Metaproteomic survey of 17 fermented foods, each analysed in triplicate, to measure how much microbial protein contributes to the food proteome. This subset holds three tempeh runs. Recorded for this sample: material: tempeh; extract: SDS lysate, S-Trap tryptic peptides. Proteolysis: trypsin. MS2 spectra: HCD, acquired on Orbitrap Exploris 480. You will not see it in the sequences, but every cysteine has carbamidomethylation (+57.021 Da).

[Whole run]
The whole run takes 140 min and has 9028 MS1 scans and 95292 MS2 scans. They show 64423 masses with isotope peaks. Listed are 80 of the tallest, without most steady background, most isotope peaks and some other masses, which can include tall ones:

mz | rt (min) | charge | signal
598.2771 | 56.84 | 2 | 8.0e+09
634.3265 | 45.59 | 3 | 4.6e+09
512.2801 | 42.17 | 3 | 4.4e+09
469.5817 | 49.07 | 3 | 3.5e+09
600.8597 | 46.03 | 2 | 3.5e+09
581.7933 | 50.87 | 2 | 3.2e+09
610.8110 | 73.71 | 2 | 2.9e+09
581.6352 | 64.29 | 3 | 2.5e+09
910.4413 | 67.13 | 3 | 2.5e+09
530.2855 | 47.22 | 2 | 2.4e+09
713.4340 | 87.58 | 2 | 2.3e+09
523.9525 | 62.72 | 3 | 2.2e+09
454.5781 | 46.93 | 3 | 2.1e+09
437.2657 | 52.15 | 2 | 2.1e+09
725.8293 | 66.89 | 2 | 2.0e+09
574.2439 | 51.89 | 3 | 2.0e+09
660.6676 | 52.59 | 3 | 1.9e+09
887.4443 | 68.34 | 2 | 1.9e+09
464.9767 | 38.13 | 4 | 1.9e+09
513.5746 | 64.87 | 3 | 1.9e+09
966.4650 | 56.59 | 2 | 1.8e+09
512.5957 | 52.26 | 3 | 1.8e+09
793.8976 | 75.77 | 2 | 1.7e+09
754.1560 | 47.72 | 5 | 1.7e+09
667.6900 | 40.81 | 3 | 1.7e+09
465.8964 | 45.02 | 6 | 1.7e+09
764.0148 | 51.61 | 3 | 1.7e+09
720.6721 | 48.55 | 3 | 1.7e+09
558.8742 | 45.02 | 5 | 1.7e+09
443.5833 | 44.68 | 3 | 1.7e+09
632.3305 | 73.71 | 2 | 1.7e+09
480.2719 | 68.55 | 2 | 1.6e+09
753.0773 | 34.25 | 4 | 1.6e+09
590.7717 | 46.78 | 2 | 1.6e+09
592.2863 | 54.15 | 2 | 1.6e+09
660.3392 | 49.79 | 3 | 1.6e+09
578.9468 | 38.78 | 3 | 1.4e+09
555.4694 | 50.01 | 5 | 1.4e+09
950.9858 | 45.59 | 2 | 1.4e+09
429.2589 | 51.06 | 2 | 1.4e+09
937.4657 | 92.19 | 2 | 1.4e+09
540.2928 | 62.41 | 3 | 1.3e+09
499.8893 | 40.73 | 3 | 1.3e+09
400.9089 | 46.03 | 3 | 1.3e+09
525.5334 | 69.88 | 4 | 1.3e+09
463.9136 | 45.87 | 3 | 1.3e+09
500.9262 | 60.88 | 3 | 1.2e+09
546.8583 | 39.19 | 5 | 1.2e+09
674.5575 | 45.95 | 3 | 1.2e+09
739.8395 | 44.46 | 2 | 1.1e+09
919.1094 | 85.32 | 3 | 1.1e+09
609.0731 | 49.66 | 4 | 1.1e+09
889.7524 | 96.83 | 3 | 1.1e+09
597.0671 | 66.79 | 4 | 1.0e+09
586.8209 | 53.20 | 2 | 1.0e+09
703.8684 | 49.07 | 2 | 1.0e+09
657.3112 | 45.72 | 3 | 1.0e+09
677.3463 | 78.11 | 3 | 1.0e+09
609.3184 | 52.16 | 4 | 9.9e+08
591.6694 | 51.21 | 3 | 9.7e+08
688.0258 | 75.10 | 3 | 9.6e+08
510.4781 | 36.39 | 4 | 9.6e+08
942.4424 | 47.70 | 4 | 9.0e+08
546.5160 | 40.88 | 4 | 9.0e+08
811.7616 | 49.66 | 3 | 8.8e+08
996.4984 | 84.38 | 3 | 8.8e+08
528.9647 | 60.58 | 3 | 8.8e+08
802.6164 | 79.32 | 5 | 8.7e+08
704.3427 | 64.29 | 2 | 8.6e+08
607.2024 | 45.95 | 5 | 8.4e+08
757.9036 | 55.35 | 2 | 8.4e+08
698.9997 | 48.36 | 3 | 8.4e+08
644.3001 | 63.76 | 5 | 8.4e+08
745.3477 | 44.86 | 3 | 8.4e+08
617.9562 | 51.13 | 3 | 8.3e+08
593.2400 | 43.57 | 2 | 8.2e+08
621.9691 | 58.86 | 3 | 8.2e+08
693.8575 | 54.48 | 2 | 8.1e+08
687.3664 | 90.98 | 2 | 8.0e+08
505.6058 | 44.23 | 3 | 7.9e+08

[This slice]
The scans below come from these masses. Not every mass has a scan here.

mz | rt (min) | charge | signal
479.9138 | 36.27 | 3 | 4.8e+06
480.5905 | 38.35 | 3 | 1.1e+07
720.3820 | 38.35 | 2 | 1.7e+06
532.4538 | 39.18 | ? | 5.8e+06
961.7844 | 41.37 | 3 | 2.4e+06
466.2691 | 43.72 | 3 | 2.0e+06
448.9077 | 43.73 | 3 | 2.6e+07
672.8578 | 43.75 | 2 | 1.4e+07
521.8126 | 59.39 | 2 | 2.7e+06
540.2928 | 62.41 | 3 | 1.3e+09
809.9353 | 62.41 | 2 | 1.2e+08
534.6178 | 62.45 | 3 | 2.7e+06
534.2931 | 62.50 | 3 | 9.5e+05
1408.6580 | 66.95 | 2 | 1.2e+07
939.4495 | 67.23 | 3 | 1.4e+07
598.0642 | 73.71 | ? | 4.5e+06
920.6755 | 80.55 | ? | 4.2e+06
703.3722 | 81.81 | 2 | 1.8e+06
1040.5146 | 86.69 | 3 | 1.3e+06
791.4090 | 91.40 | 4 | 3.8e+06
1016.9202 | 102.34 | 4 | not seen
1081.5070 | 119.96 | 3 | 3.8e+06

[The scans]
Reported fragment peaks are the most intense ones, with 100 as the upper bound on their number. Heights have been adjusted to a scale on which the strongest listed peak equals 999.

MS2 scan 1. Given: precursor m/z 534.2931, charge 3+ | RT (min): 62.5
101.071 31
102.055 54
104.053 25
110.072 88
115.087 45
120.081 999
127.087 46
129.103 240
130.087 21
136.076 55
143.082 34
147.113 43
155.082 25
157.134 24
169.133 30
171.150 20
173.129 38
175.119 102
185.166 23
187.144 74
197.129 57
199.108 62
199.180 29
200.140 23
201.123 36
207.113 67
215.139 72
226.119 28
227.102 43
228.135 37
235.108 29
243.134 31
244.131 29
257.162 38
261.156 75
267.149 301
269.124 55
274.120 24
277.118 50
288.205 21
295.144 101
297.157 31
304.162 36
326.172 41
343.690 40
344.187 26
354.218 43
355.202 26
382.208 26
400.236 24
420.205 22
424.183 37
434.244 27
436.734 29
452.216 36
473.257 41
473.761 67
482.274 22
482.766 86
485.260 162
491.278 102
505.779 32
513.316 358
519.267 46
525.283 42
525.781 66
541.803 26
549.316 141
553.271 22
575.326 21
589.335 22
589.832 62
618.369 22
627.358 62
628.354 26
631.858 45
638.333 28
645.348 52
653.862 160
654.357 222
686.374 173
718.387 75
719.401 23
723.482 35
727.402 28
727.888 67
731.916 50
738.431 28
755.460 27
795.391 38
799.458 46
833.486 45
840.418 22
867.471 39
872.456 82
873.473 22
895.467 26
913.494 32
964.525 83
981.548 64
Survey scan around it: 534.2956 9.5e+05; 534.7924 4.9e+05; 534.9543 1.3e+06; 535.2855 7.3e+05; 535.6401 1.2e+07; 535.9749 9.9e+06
Putative peptide: FFEIT(-h2o)PEKNPQLR, uncertain, 45%; else FFE(-h2o)ITPEKNPQLR, outside chance, 30%
Positional isomers that this scan does not fully resolve.
Matched peaks, assuming the first: imm(Q) = 101.071, imm(E) = 102.055, imm(F) = 120.081, IT(-h2o)-CO internal = 169.133, y1 = 175.119, IT(-h2o) internal = 197.129, PE-CO internal = 199.108, EI-CO internal = 215.139, PQ internal = 226.119, PE internal = 227.102, EI internal = 243.134, y4(2+) = 257.162, a2 = 267.149, FE internal = 277.118, y2 = 288.205, b2 = 295.144, EIT(-h2o) internal = 326.172, b3 = 424.183, y7-NH3(2+) = 434.244, y8-H2O(2+) = 482.274, y8-NH3(2+) = 482.766, y8(2+) = 491.278, y4 = 513.316, b4-H2O = 519.267, y10(2+) = 589.335, y5 = 627.358, y11-NH3(2+) = 645.348, y11(2+) = 653.862, y12-H2O(2+) = 718.387, y12(2+) = 727.402, y6-NH3 = 738.431, y6 = 755.460, y7-NH3 = 867.471, y8-NH3 = 964.525, y8 = 981.548

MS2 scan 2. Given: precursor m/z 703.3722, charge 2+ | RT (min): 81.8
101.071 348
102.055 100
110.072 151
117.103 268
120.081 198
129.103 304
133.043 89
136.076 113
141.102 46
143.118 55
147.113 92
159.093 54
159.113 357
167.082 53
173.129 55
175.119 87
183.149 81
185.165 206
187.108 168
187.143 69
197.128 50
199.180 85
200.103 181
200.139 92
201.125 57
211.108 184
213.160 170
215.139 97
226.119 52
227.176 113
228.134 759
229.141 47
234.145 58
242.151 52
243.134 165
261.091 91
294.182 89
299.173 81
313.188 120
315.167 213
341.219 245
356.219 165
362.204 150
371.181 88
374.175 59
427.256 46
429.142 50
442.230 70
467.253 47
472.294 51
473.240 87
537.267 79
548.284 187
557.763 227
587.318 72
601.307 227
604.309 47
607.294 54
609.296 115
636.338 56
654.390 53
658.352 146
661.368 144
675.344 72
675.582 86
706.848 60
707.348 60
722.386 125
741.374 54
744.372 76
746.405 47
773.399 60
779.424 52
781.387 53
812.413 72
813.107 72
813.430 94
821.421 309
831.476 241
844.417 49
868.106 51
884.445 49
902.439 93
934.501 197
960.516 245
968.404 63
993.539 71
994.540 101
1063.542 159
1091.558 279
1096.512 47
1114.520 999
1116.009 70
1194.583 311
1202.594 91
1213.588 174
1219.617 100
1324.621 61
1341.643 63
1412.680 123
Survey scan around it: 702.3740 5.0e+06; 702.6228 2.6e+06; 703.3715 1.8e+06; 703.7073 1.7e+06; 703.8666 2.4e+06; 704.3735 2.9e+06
Putative peptide: SIEM(ox)PGLLWGASK picked at isotope +1, uncertain, 55%; else SIEMP(ox)GLLWGASK picked at isotope +1, outside chance, 25%
Positional isomers that this scan does not fully resolve.
Matched peaks, assuming the first: imm(E) = 102.055, y1-H2O = 129.103, y1 = 147.113, imm(W) = 159.093, a2 = 173.129, b2 = 201.125, y2 = 234.145, y4 = 362.204, y5 = 548.284, y6 = 661.368, y8 = 831.476

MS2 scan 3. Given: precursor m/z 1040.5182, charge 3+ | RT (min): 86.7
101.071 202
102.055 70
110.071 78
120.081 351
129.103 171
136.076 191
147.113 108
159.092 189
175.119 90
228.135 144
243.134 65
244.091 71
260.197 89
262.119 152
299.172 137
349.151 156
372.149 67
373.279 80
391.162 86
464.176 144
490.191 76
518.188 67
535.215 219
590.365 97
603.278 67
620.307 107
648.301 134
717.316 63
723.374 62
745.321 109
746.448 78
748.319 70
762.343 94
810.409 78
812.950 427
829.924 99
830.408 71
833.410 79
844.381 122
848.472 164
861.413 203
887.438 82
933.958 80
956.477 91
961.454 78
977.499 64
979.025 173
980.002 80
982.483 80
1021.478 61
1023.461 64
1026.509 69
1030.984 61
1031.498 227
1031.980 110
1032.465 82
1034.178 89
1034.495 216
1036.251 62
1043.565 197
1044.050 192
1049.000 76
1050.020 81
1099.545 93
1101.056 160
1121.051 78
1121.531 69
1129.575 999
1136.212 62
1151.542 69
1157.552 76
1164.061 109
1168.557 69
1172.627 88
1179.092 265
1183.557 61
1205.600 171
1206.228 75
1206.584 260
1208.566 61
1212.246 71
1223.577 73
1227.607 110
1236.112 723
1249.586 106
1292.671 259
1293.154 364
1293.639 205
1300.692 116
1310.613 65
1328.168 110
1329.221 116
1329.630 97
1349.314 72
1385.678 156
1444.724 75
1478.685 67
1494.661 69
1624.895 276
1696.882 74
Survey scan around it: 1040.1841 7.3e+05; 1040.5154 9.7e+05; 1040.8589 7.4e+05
Putative peptide: YGQDAINVGDEGGFAPNIQENKEGLELLK picked at isotope +1, secure, 99%
Matched peaks: imm(Q) = 101.071, imm(E) = 102.055, imm(F) = 120.081, y1-H2O = 129.103, imm(Y) = 136.076, y1 = 147.113, IN internal = 228.135, LE internal = 243.134, QD internal = 244.091, y2 = 260.197, GGF internal = 262.119, AIN internal = 299.172, b3 = 349.151, QEN internal = 372.149, y3 = 373.279, EGGF internal = 391.162, b4 = 464.176, b5-NH3 = 518.188, b5 = 535.215, a6 = 620.307, b6 = 648.301, b7-NH3 = 745.321, b7 = 762.343, y14(2+) = 812.950, b8-NH3 = 844.381, y15(2+) = 848.472, b8 = 861.413, y18(2+) = 979.025, p-H2O(3+) = 1034.178, p-NH3(3+) = 1034.495, y20(2+) = 1101.056, y21-NH3(2+) = 1121.051, y21(2+) = 1129.575, y22(2+) = 1179.092, y23-NH3(2+) = 1227.607, y23(2+) = 1236.112, y24(2+) = 1292.671, y11 = 1300.692, y25(2+) = 1328.168, y26(2+) = 1385.678, b15 = 1494.661, y14 = 1624.895

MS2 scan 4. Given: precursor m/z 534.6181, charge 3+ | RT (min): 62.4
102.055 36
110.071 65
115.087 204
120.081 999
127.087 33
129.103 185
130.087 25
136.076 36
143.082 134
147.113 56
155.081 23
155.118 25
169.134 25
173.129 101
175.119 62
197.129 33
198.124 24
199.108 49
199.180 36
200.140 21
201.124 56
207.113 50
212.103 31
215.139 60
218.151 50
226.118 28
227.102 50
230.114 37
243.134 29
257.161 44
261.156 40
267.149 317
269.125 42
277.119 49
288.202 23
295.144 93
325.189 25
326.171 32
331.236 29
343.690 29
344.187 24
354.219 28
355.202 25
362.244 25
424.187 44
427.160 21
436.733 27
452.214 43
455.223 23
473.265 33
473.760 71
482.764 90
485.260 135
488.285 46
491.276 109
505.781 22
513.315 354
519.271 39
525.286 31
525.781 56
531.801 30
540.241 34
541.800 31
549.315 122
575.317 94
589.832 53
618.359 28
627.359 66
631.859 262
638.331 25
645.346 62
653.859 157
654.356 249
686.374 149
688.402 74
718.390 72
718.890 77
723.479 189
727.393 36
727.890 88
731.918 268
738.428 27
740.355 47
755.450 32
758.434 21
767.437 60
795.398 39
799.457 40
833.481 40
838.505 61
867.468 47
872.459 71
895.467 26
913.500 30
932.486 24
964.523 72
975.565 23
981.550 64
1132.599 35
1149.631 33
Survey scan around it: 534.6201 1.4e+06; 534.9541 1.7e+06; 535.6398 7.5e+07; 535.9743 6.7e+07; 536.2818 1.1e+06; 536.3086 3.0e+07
Putative peptide: no reliable match

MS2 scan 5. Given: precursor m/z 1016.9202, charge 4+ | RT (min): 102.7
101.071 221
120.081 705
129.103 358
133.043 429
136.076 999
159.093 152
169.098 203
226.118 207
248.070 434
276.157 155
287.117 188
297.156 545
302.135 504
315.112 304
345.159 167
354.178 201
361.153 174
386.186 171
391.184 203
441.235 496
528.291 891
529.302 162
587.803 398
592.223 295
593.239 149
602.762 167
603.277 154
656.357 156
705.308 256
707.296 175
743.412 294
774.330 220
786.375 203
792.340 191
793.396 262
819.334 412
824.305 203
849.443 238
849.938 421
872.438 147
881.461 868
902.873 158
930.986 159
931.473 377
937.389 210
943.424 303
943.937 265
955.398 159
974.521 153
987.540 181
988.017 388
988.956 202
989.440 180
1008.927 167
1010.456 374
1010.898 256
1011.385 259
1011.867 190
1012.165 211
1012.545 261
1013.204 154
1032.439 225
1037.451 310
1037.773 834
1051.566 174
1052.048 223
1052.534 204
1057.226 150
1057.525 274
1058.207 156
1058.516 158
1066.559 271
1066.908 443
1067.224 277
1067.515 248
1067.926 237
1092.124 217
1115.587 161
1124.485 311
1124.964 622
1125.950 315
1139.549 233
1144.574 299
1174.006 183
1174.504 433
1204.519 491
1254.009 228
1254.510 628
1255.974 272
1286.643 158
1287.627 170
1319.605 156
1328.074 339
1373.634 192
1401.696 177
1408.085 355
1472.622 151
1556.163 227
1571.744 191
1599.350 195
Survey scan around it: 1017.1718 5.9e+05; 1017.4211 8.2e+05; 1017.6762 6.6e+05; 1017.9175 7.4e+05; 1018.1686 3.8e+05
Putative peptide: SCICALSYPAQCFCVDITDFCYEPCKPSEDDKE, probable, 90%
Matched peaks: imm(Q) = 101.071, imm(F) = 120.081, imm(C(cam)) = 133.043, imm(Y) = 136.076, b2 = 248.070, y2 = 276.157, b3 = 361.153, y3 = 391.184, b5 = 592.223, y10(2+) = 602.762, b6 = 705.308, b7-H2O = 774.330, b7 = 792.340, y7 = 819.334, b8-H2O = 937.389, b8 = 955.398, y10 = 1204.519, y20(2+) = 1254.009, y20(2+) 13C = 1254.510

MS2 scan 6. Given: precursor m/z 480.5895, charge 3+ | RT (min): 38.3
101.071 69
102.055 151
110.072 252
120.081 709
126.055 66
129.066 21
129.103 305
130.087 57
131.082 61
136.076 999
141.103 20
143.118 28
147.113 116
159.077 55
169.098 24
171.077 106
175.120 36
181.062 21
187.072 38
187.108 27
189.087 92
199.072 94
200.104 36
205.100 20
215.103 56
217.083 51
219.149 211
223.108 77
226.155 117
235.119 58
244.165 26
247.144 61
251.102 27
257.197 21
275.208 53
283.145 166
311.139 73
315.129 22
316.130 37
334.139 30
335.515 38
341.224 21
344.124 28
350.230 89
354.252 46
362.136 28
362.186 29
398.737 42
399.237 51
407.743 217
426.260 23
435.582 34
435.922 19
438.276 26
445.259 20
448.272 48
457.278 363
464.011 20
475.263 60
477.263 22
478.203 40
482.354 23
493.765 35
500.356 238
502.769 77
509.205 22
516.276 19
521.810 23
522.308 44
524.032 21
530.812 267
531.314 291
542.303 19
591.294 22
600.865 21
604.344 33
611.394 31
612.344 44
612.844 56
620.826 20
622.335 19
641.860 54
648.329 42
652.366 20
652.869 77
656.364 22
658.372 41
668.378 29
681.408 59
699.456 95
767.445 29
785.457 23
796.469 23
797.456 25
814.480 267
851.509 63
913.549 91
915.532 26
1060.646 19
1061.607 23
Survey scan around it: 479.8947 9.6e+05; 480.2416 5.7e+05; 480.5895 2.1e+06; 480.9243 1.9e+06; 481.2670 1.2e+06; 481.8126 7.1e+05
Putative peptide: ESYFVDAQPKKK, secure, 99%
Matched peaks: imm(Q) = 101.071, a1 = 102.055, imm(F) = 120.081, y1-H2O = 129.103, y1-NH3 = 130.087, imm(Y) = 136.076, y1 = 147.113, DA-CO internal = 159.077, DA internal = 187.072, VD-CO internal = 187.108, a2 = 189.087, b2-H2O = 199.072, AQ internal = 200.104, VD internal = 215.103, b2 = 217.083, FV-CO internal = 219.149, SY-CO internal = 223.108, PK internal = 226.155, FV internal = 247.144, SY internal = 251.102, y2-H2O = 257.197, y2 = 275.208, YF-CO internal = 283.145, YF internal = 311.139, DAQ internal = 315.129, y6(2+) = 350.230, PKK internal = 354.252, b3-H2O = 362.136, y7-H2O(2+) = 398.737, y7(2+) = 407.743, y8-H2O(2+) = 448.272, y8(2+) = 457.278, y4 = 500.356, b4-H2O = 509.205, y9-H2O(2+) = 521.810, y9(2+) = 530.812, y9(2+) 13C = 531.314, y5-NH3 = 611.394, y10(2+) = 612.344, y10(2+) 13C = 612.844, y6 = 699.456, y7-H2O = 796.469, y7-NH3 = 797.456, y7 = 814.480, y8 = 913.549
Another precursor seems to contribute: HPADGIGISRPPPK [z=3] - b2 = 235.119, y2 = 244.165, b5 = 478.203, b6 = 591.294, y6 = 681.408, y8 = 851.509

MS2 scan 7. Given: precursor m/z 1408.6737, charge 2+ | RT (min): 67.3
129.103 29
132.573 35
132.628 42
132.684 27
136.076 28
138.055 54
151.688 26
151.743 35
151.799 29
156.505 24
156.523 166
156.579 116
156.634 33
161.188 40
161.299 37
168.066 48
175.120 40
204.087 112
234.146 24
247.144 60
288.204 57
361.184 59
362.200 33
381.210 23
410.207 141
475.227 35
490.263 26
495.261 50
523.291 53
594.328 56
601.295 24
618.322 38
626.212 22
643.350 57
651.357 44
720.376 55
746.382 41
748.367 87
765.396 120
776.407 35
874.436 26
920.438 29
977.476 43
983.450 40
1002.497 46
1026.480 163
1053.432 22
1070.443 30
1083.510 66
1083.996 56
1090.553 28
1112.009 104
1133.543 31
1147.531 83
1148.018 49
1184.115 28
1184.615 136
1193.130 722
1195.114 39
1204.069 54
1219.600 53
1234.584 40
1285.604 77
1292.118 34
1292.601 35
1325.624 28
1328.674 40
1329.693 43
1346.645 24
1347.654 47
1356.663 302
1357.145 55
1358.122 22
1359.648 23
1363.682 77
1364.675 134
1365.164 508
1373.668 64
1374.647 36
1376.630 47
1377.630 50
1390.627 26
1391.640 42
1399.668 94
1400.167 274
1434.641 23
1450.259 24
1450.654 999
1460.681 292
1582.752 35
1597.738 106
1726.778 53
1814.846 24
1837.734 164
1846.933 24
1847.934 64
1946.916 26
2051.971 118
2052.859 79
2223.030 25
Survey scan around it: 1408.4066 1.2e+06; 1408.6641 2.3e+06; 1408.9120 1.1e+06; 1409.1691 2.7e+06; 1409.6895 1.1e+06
Putative peptide: VFYLAGNPDIEHPETMQQQQQQKS, secure, 99%
Matched peaks: imm(Y) = 136.076, y2 = 234.146, b2 = 247.144, y3 = 362.200, b3 = 410.207, y4 = 490.263, FYLA internal = 495.261, b4 = 523.291, b5 = 594.328, y5-NH3 = 601.295, y5 = 618.322, b6 = 651.357, y6 = 746.382, b7-NH3 = 748.367, b7 = 765.396, y7 = 874.436, y15(2+) = 920.438, b9 = 977.476, y8 = 1002.497, y17(2+) = 1026.480, y18(2+) = 1083.510, b10 = 1090.553, y19(2+) = 1112.009, y9 = 1133.543, y20(2+) = 1147.531, y21(2+) = 1204.069, b11 = 1219.600, y10 = 1234.584, y22(2+) = 1285.604, b22(2+) = 1292.118, a12 = 1328.674, b23-NH3(2+) = 1347.654, b12 = 1356.663, p-H2O(2+) = 1399.668, p-NH3(2+) = 1400.167, y12 = 1460.681, b14 = 1582.752, y13 = 1597.738, y14 = 1726.778, b16 = 1814.846, y17 = 2051.971, y19 = 2223.030

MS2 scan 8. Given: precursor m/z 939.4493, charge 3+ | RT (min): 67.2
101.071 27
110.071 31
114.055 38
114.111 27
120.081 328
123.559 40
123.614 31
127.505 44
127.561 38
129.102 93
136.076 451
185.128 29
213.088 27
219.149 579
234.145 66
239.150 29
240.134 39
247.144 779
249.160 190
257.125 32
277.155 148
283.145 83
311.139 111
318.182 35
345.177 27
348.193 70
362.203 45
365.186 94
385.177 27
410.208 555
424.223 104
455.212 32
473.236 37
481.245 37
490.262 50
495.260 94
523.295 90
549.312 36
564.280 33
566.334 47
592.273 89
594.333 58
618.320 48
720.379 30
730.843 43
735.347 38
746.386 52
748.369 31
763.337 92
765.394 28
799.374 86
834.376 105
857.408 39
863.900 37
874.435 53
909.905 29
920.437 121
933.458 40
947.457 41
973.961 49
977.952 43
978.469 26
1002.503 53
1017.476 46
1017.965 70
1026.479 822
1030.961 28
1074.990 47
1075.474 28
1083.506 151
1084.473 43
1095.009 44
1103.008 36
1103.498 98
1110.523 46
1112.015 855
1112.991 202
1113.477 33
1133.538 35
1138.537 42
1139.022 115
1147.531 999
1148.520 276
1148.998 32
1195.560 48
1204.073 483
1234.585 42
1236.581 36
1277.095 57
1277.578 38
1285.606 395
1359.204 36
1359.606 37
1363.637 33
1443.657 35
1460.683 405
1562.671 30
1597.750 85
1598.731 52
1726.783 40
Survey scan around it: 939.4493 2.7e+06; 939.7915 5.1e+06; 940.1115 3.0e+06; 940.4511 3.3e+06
Same neutral mass as scan 7, in a different charge state and at about the same time. Recurring here: that scan's y14, y15(2+), y17(2+), y18(2+), y19(2+), y20(2+), y21(2+) and y22(2+).
Putative peptide: VFYLAGNPDIEHPETMQQQQQQKS, secure, 99%
Matched peaks: imm(Q) = 101.071, imm(H) = 110.071, imm(F) = 120.081, imm(Y) = 136.076, LA internal = 185.128, PD internal = 213.088, a2 = 219.149, y2 = 234.145, b2 = 247.144, YL-CO internal = 249.160, QQ internal = 257.125, YL internal = 277.155, FY-CO internal = 283.145, FY internal = 311.139, y3-NH3 = 345.177, YLA internal = 348.193, y3 = 362.203, y6-NH3(2+) = 365.186, b3 = 410.208, FYL internal = 424.223, PDIE internal = 455.212, y4-NH3 = 473.236, y4 = 490.262, FYLA internal = 495.260, b4 = 523.295, a5 = 566.334, PDIEH internal = 592.273, b5 = 594.333, y5 = 618.320, y12(2+) = 730.843, y6 = 746.386, b7-NH3 = 748.369, b7 = 765.394, y13(2+) = 799.374, y7-NH3 = 857.408, y14(2+) = 863.900, y7 = 874.435, y15(2+) = 920.437, p-H2O(3+) = 933.458, y16(2+) = 977.952, y8 = 1002.503, y17-H2O(2+) = 1017.476, y17-NH3(2+) = 1017.965, y17(2+) = 1026.479, y18-NH3(2+) = 1074.990, y18(2+) = 1083.506, y19-H2O(2+) = 1103.008, y19-NH3(2+) = 1103.498, y19(2+) = 1112.015, y9 = 1133.538, y20-H2O(2+) = 1138.537, y20-NH3(2+) = 1139.022, y20(2+) = 1147.531, y21-NH3(2+) = 1195.560, y21(2+) = 1204.073, y10 = 1234.585, y22-NH3(2+) = 1277.095, y22(2+) = 1285.606, y11 = 1363.637, y12-NH3 = 1443.657, y12 = 1460.683, y13 = 1597.750, y14 = 1726.783

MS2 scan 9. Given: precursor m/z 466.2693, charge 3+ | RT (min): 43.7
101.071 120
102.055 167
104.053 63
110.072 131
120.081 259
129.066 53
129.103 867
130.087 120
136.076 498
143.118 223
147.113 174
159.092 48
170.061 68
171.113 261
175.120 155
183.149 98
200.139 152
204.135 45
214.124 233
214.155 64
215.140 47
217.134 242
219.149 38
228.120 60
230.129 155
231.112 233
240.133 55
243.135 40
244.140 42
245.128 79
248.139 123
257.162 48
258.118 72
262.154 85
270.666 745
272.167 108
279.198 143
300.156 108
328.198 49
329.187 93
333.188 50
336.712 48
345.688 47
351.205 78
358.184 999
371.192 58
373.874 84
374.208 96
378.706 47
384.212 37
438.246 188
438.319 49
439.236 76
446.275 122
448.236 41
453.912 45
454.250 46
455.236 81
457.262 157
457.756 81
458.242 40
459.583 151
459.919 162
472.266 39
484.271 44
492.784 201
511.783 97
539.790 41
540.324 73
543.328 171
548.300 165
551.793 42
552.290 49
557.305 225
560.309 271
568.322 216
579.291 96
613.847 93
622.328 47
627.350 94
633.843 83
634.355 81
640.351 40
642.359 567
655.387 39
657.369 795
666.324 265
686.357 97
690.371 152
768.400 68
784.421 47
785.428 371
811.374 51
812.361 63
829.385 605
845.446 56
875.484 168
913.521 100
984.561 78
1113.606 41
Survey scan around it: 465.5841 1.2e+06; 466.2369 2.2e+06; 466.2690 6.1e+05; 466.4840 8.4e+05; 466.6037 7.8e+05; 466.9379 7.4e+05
Putative peptide: IGIEAKQPNSAIR, secure, 99%
Matched peaks: imm(Q) = 101.071, imm(E) = 102.055, a2 = 143.118, b2 = 171.113, y1 = 175.120, GIE internal = 300.156, AKQ internal = 328.198, y6(2+) = 329.187, GIEA internal = 371.192, y7-H2O(2+) = 384.212, y4 = 446.275, y8(2+) = 457.262, b5 = 484.271, y9(2+) = 492.784, y10-H2O(2+) = 548.300, y10(2+) = 557.305, y5 = 560.309, y11(2+) = 613.847, y12-NH3(2+) = 633.843, y6-NH3 = 640.351, y12(2+) = 642.359, y6 = 657.369, y7-NH3 = 768.400, y7 = 785.428, y8 = 913.521, y9 = 984.561, y10 = 1113.606
Another precursor seems to contribute: SRNPIYSNNFGK [z=3] - y1 = 147.113, y2 = 204.135, b2 = 244.140, y3 = 351.205, b3 = 358.184, b4 = 455.236, b5 = 568.322, y5 = 579.291, y6 = 666.324, y7 = 829.385

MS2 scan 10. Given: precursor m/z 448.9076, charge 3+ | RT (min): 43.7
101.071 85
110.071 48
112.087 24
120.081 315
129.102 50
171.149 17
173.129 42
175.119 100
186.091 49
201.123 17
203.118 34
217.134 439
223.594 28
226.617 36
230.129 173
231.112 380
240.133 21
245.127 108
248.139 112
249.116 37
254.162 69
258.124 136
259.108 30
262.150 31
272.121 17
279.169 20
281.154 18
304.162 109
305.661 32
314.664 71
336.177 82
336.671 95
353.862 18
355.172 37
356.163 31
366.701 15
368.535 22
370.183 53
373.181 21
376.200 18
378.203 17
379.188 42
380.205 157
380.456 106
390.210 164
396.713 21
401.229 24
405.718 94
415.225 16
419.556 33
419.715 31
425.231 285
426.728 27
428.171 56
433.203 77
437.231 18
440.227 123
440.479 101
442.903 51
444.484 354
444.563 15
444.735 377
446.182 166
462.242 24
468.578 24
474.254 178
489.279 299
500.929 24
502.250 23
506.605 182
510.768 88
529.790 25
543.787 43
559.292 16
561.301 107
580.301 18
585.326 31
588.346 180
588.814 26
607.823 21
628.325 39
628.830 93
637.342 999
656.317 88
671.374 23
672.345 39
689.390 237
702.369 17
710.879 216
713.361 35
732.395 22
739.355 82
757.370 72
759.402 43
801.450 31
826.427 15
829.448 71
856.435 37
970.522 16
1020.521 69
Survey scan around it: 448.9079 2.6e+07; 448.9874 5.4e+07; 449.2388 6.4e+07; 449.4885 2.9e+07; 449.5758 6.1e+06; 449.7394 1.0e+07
Putative peptide: ERCPLTVVQSR, secure, 99%
Matched peaks: imm(Q) = 101.071, imm(R-NH3) = 112.087, y1 = 175.119, b3(2+) = 223.594, y2-NH3 = 245.127, y2 = 262.150, b4(2+) = 272.121, b6-H2O(2+) = 370.183, y3-NH3 = 373.181, b6(2+) = 379.188, y3 = 390.210, b7-H2O(2+) = 419.715, b3-H2O = 428.171, p-H2O(3+) = 442.903, b3 = 446.182, y4 = 489.279, y5 = 588.346, a5 = 628.325, b5 = 656.317, y6 = 689.390, b6-H2O = 739.355, b6 = 757.370, b7 = 856.435

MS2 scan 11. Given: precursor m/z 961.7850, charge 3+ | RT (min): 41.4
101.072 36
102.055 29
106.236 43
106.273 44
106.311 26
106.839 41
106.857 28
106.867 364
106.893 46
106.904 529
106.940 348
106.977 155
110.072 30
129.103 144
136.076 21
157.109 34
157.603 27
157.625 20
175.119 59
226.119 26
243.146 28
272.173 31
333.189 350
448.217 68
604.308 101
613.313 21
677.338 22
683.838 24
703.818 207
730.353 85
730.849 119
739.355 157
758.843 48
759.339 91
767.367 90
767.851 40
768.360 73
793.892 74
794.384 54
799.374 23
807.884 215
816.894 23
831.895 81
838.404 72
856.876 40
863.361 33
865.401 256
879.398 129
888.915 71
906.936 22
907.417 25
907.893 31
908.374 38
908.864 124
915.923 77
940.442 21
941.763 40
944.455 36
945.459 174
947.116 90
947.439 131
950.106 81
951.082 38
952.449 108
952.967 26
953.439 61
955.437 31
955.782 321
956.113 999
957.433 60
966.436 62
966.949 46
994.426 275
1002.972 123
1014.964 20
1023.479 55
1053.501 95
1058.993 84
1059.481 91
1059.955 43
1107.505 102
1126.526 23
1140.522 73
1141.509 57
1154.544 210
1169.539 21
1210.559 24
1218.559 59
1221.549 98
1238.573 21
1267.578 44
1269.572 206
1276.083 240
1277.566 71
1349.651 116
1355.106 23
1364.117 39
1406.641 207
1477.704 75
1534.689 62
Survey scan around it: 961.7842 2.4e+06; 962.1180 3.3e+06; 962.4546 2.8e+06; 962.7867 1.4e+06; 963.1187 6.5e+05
Putative peptide: no confident match

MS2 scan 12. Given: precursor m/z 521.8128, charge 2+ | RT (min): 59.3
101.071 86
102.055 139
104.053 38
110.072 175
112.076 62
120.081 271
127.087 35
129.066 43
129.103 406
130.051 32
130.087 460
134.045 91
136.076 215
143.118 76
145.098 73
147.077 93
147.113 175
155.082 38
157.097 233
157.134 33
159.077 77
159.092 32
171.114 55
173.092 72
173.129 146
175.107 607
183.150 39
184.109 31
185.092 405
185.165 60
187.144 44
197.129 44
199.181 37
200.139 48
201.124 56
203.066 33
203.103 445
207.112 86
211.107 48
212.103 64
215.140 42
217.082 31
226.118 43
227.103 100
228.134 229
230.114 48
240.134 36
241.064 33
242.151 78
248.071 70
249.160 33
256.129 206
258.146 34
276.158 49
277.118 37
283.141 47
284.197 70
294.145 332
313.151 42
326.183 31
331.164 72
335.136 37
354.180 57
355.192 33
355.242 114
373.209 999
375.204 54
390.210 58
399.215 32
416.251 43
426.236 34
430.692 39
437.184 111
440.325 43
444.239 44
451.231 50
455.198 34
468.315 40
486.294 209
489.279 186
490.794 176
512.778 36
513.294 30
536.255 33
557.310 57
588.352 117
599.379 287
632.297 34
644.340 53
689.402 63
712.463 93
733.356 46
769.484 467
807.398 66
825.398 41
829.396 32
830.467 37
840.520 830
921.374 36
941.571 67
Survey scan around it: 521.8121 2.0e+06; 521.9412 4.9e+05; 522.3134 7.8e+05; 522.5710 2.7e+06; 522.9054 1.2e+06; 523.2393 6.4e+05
Putative peptide: TTAGILLPEK, secure, 99%
Matched peaks: AG-CO internal = 101.071, imm(E) = 102.055, AG internal = 129.066, y1-H2O = 129.103, y1-NH3 = 130.087, GI-CO internal = 143.118, TA-CO internal = 145.098, y1 = 147.113, TA-H2O internal = 155.082, GI internal = 171.114, TA internal = 173.092, a2 = 175.107, b2-H2O = 185.092, b2 = 203.103, TAG-H2O internal = 212.103, PE internal = 227.103, TAG internal = 230.114, AGI internal = 242.151, b3-H2O = 256.129, y2-H2O = 258.146, y2 = 276.158, GIL internal = 284.197, b4-H2O = 313.151, b4 = 331.164, y3 = 373.209, b5-H2O = 426.236, y4 = 486.294, p-NH3(2+) = 513.294, y5 = 599.379, y6 = 712.463, y7 = 769.484, y8 = 840.520, y9 = 941.571

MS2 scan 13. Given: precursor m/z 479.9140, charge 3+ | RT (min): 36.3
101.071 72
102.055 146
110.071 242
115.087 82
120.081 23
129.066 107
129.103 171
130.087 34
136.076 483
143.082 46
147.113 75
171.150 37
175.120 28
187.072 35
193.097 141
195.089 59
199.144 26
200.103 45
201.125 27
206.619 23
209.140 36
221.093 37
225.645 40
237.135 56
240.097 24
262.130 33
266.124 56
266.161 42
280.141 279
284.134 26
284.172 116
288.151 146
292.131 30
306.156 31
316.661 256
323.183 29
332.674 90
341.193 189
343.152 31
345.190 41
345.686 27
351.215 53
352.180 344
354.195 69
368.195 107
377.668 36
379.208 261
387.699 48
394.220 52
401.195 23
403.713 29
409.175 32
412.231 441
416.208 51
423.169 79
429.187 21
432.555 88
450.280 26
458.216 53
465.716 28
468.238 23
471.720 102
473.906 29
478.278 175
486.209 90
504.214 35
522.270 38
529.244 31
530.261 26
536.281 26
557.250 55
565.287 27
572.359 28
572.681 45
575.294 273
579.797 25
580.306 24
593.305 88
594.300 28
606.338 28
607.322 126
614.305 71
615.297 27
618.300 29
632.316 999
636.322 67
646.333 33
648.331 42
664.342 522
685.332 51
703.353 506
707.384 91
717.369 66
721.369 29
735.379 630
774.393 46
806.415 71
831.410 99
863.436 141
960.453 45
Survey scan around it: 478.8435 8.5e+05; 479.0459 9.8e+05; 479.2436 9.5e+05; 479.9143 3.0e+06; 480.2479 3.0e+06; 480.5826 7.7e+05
Putative peptide: AAHVVEGAAGYAGHK, secure, 99%
Matched peaks: GA-CO internal = 101.071, imm(E) = 102.055, imm(H) = 110.071, a2 = 115.087, GA internal = 129.066, y1-H2O = 129.103, y1-NH3 = 130.087, imm(Y) = 136.076, b2 = 143.082, y1 = 147.113, VV-CO internal = 171.150, EG internal = 187.072, GY-CO internal = 193.097, GH internal = 195.089, VV internal = 199.144, GAA internal = 200.103, y4(2+) = 206.619, HV-CO internal = 209.140, GY internal = 221.093, HV internal = 237.135, b3-H2O = 262.130, AGH internal = 266.124, y2-H2O = 266.161, b3 = 280.141, y2 = 284.172, y5(2+) = 288.151, AGY internal = 292.131, y6(2+) = 316.661, y3-H2O = 323.183, b7(2+) = 332.674, y3 = 341.193, a4 = 351.215, y7(2+) = 352.180, b8(2+) = 368.195, b4 = 379.208, y8(2+) = 387.699, y4-H2O = 394.220, b9(2+) = 403.713, y4 = 412.231, y9(2+) = 416.208, YAGH internal = 429.187, y13(3+) = 432.555, a5 = 450.280, p-H2O(3+) = 473.906, b5 = 478.278, y11(2+) = 530.261, y5 = 575.294, y12(2+) = 579.797, b6 = 607.322, y6 = 632.316, b7-H2O = 646.333, y13(2+) = 648.331, b7 = 664.342, y7 = 703.353, a8 = 707.384, b8-H2O = 717.369, b8 = 735.379, y8 = 774.393, b9 = 806.415, y9 = 831.410, b10 = 863.436, y10 = 960.453

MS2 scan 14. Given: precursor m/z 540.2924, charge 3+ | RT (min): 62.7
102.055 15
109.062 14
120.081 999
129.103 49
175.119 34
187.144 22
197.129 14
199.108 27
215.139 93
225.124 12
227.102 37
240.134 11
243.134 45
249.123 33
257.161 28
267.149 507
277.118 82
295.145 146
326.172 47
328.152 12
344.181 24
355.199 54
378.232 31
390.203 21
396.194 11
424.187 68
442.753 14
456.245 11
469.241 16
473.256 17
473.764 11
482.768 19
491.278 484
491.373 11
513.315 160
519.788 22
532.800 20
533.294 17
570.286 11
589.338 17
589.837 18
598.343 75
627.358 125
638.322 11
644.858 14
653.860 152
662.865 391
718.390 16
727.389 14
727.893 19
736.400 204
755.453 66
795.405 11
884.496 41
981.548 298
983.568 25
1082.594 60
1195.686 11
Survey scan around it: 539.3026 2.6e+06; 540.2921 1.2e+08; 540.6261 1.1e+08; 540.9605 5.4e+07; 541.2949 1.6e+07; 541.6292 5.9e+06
Putative peptide: FFEITPEKNPQLR, secure, 99%
Matched peaks: imm(E) = 102.055, imm(F) = 120.081, y1 = 175.119, IT-CO internal = 187.144, IT-H2O internal = 197.129, TP internal = 199.108, IT internal = 215.139, EI-H2O internal = 225.124, PE internal = 227.102, EI internal = 243.134, FE-CO internal = 249.123, y4(2+) = 257.161, a2 = 267.149, FE internal = 277.118, b2 = 295.145, EIT-H2O internal = 326.172, TPE internal = 328.152, EIT internal = 344.181, PEK internal = 355.199, y6(2+) = 378.232, FEI internal = 390.203, a3 = 396.194, b3 = 424.187, y7(2+) = 442.753, TPEK internal = 456.245, PEKN internal = 469.241, y8-NH3(2+) = 482.768, y8(2+) = 491.278, y4 = 513.315, y9-H2O(2+) = 532.800, y9-NH3(2+) = 533.294, y10-H2O(2+) = 589.338, y10-H2O(2+) 13C = 589.837, y10(2+) = 598.343, y5 = 627.358, b5 = 638.322, y11-H2O(2+) = 653.860, y11(2+) = 662.865, y12-H2O(2+) = 727.389, y12-NH3(2+) = 727.893, y12(2+) = 736.400, y6 = 755.453, y7 = 884.496, y8 = 981.548, y9 = 1082.594, y10 = 1195.686

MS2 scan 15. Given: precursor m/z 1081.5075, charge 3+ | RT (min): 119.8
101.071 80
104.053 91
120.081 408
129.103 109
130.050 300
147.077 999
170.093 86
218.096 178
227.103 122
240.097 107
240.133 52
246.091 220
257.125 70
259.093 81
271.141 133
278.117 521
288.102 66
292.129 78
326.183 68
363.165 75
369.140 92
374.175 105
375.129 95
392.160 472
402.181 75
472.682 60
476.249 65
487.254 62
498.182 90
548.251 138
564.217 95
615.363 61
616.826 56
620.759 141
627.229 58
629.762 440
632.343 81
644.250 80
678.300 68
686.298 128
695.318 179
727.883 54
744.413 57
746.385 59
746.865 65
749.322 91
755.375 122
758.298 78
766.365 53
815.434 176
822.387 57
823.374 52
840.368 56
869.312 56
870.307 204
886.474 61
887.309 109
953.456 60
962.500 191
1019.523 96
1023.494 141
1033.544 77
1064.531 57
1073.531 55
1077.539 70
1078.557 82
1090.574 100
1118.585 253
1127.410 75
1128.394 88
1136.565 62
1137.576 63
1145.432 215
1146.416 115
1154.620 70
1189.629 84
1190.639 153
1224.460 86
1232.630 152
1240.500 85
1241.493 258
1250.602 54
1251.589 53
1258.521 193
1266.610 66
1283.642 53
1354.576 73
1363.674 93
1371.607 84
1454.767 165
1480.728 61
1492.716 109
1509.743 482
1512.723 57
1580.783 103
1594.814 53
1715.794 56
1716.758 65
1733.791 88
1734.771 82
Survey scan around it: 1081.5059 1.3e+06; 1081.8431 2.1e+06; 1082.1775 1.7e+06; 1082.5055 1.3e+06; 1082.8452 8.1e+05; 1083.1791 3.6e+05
Putative peptide: QQEEENEGSNILSGFAPEFLKEAFGVNMQ, secure, 99%
Matched peaks: a1 = 101.071, imm(M) = 104.053, imm(F) = 120.081, y1-NH3 = 130.050, y1 = 147.077, NM-CO internal = 218.096, PE internal = 227.103, b2-NH3 = 240.097, NM internal = 246.091, b2 = 257.125, EE internal = 259.093, GVN internal = 271.141, y2 = 278.117, SGF internal = 292.129, SGFA internal = 363.165, b3-NH3 = 369.140, y3-NH3 = 375.129, y3 = 392.160, GVNM internal = 402.181, KEAF internal = 476.249, PEFL internal = 487.254, b4-NH3 = 498.182, y5 = 548.251, b5-NH3 = 627.229, b5 = 644.250, y6-NH3 = 678.300, y6 = 695.318, y13-NH3(2+) = 746.865, y7-NH3 = 749.322, y13(2+) = 755.375, b6 = 758.298, y7 = 766.365, b7-NH3 = 870.307, y9 = 1023.494, b10 = 1145.432, b11-H2O = 1240.500, b11-NH3 = 1241.493, b11 = 1258.521, y11-NH3 = 1266.610, y11 = 1283.642, b12-NH3 = 1354.576, b12 = 1371.607, y13-NH3 = 1492.716, y13 = 1509.743, y14 = 1580.783

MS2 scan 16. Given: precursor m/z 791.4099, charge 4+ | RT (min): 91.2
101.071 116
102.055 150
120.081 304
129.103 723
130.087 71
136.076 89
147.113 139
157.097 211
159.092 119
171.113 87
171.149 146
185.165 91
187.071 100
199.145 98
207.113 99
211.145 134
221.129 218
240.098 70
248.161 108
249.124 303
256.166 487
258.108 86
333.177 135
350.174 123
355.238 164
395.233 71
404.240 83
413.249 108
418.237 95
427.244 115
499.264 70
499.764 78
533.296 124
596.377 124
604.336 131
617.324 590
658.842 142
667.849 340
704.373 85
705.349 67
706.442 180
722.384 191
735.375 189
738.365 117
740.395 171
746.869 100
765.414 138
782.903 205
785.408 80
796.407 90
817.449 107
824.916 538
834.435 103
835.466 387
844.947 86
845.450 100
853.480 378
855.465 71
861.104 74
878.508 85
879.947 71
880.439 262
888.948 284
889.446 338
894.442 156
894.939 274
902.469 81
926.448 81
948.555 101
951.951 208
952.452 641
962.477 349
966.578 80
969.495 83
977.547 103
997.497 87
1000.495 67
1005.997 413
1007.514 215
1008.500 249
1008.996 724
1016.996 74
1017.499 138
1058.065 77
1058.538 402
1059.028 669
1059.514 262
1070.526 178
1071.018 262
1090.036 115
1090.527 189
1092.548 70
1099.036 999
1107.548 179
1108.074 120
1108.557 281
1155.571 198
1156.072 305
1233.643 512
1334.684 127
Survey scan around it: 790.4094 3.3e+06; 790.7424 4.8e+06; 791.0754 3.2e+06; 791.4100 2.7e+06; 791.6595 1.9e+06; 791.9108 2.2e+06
Putative peptide: EQKPLGSIIGESFQGVQEKGSEVMASIGEK, secure, 99%
Matched peaks: imm(Q) = 101.071, a1 = 102.055, imm(F) = 120.081, y1-H2O = 129.103, y1-NH3 = 130.087, y1 = 147.113, b2-H2O = 240.098, b2 = 258.108, y3 = 333.177, b8-H2O(2+) = 418.237, b8(2+) = 427.244, y5 = 533.296, y6 = 604.336, b7-H2O = 722.384, y7 = 735.375, y14-NH3(2+) = 738.365, b7 = 740.395, y14(2+) = 746.869, y15(2+) = 796.407, y16(2+) = 824.916, y8 = 834.435, b8-H2O = 835.466, b8 = 853.480, y17-H2O(2+) = 879.947, y17-NH3(2+) = 880.439, y17(2+) = 888.948, y17(2+) 13C = 889.446, b9-H2O = 948.555, y18(2+) = 962.477, b9 = 966.578, y19-NH3(2+) = 997.497, y19(2+) = 1005.997, y20(2+) = 1070.526, y20(2+) 13C = 1071.018, y21-H2O(2+) = 1090.036, y11-NH3 = 1090.527, y21(2+) = 1099.036, y11 = 1107.548, y22(2+) = 1155.571, b22-H2O(2+) = 1156.072

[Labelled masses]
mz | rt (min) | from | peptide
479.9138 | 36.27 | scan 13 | AAHVVEGAAGYAGHK
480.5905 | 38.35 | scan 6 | ESYFVDAQPKKK
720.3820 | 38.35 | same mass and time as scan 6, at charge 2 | ESYFVDAQPKKK
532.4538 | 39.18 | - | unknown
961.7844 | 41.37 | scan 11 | unknown
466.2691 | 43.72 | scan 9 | IGIEAKQPNSAIR
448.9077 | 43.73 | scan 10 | ERCPLTVVQSR
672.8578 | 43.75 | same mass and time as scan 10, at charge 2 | ERCPLTVVQSR
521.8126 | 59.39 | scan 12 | TTAGILLPEK
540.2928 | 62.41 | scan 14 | FFEITPEKNPQLR
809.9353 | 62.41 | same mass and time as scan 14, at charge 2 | FFEITPEKNPQLR
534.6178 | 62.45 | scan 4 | unknown
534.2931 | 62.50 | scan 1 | FFEIT(-h2o)PEKNPQLR (only a guess)
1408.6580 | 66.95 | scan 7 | VFYLAGNPDIEHPETMQQQQQQKS
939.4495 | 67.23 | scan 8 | VFYLAGNPDIEHPETMQQQQQQKS
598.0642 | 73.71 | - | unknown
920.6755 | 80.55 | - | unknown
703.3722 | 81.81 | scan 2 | SIEM(ox)PGLLWGASK picked at isotope +1 (site uncertain)
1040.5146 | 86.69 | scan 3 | YGQDAINVGDEGGFAPNIQENKEGLELLK picked at isotope +1
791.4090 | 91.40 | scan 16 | EQKPLGSIIGESFQGVQEKGSEVMASIGEK
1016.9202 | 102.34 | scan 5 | SCICALSYPAQCFCVDITDFCYEPCKPSEDDKE
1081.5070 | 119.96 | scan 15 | QQEEENEGSNILSGFAPEFLKEAFGVNMQ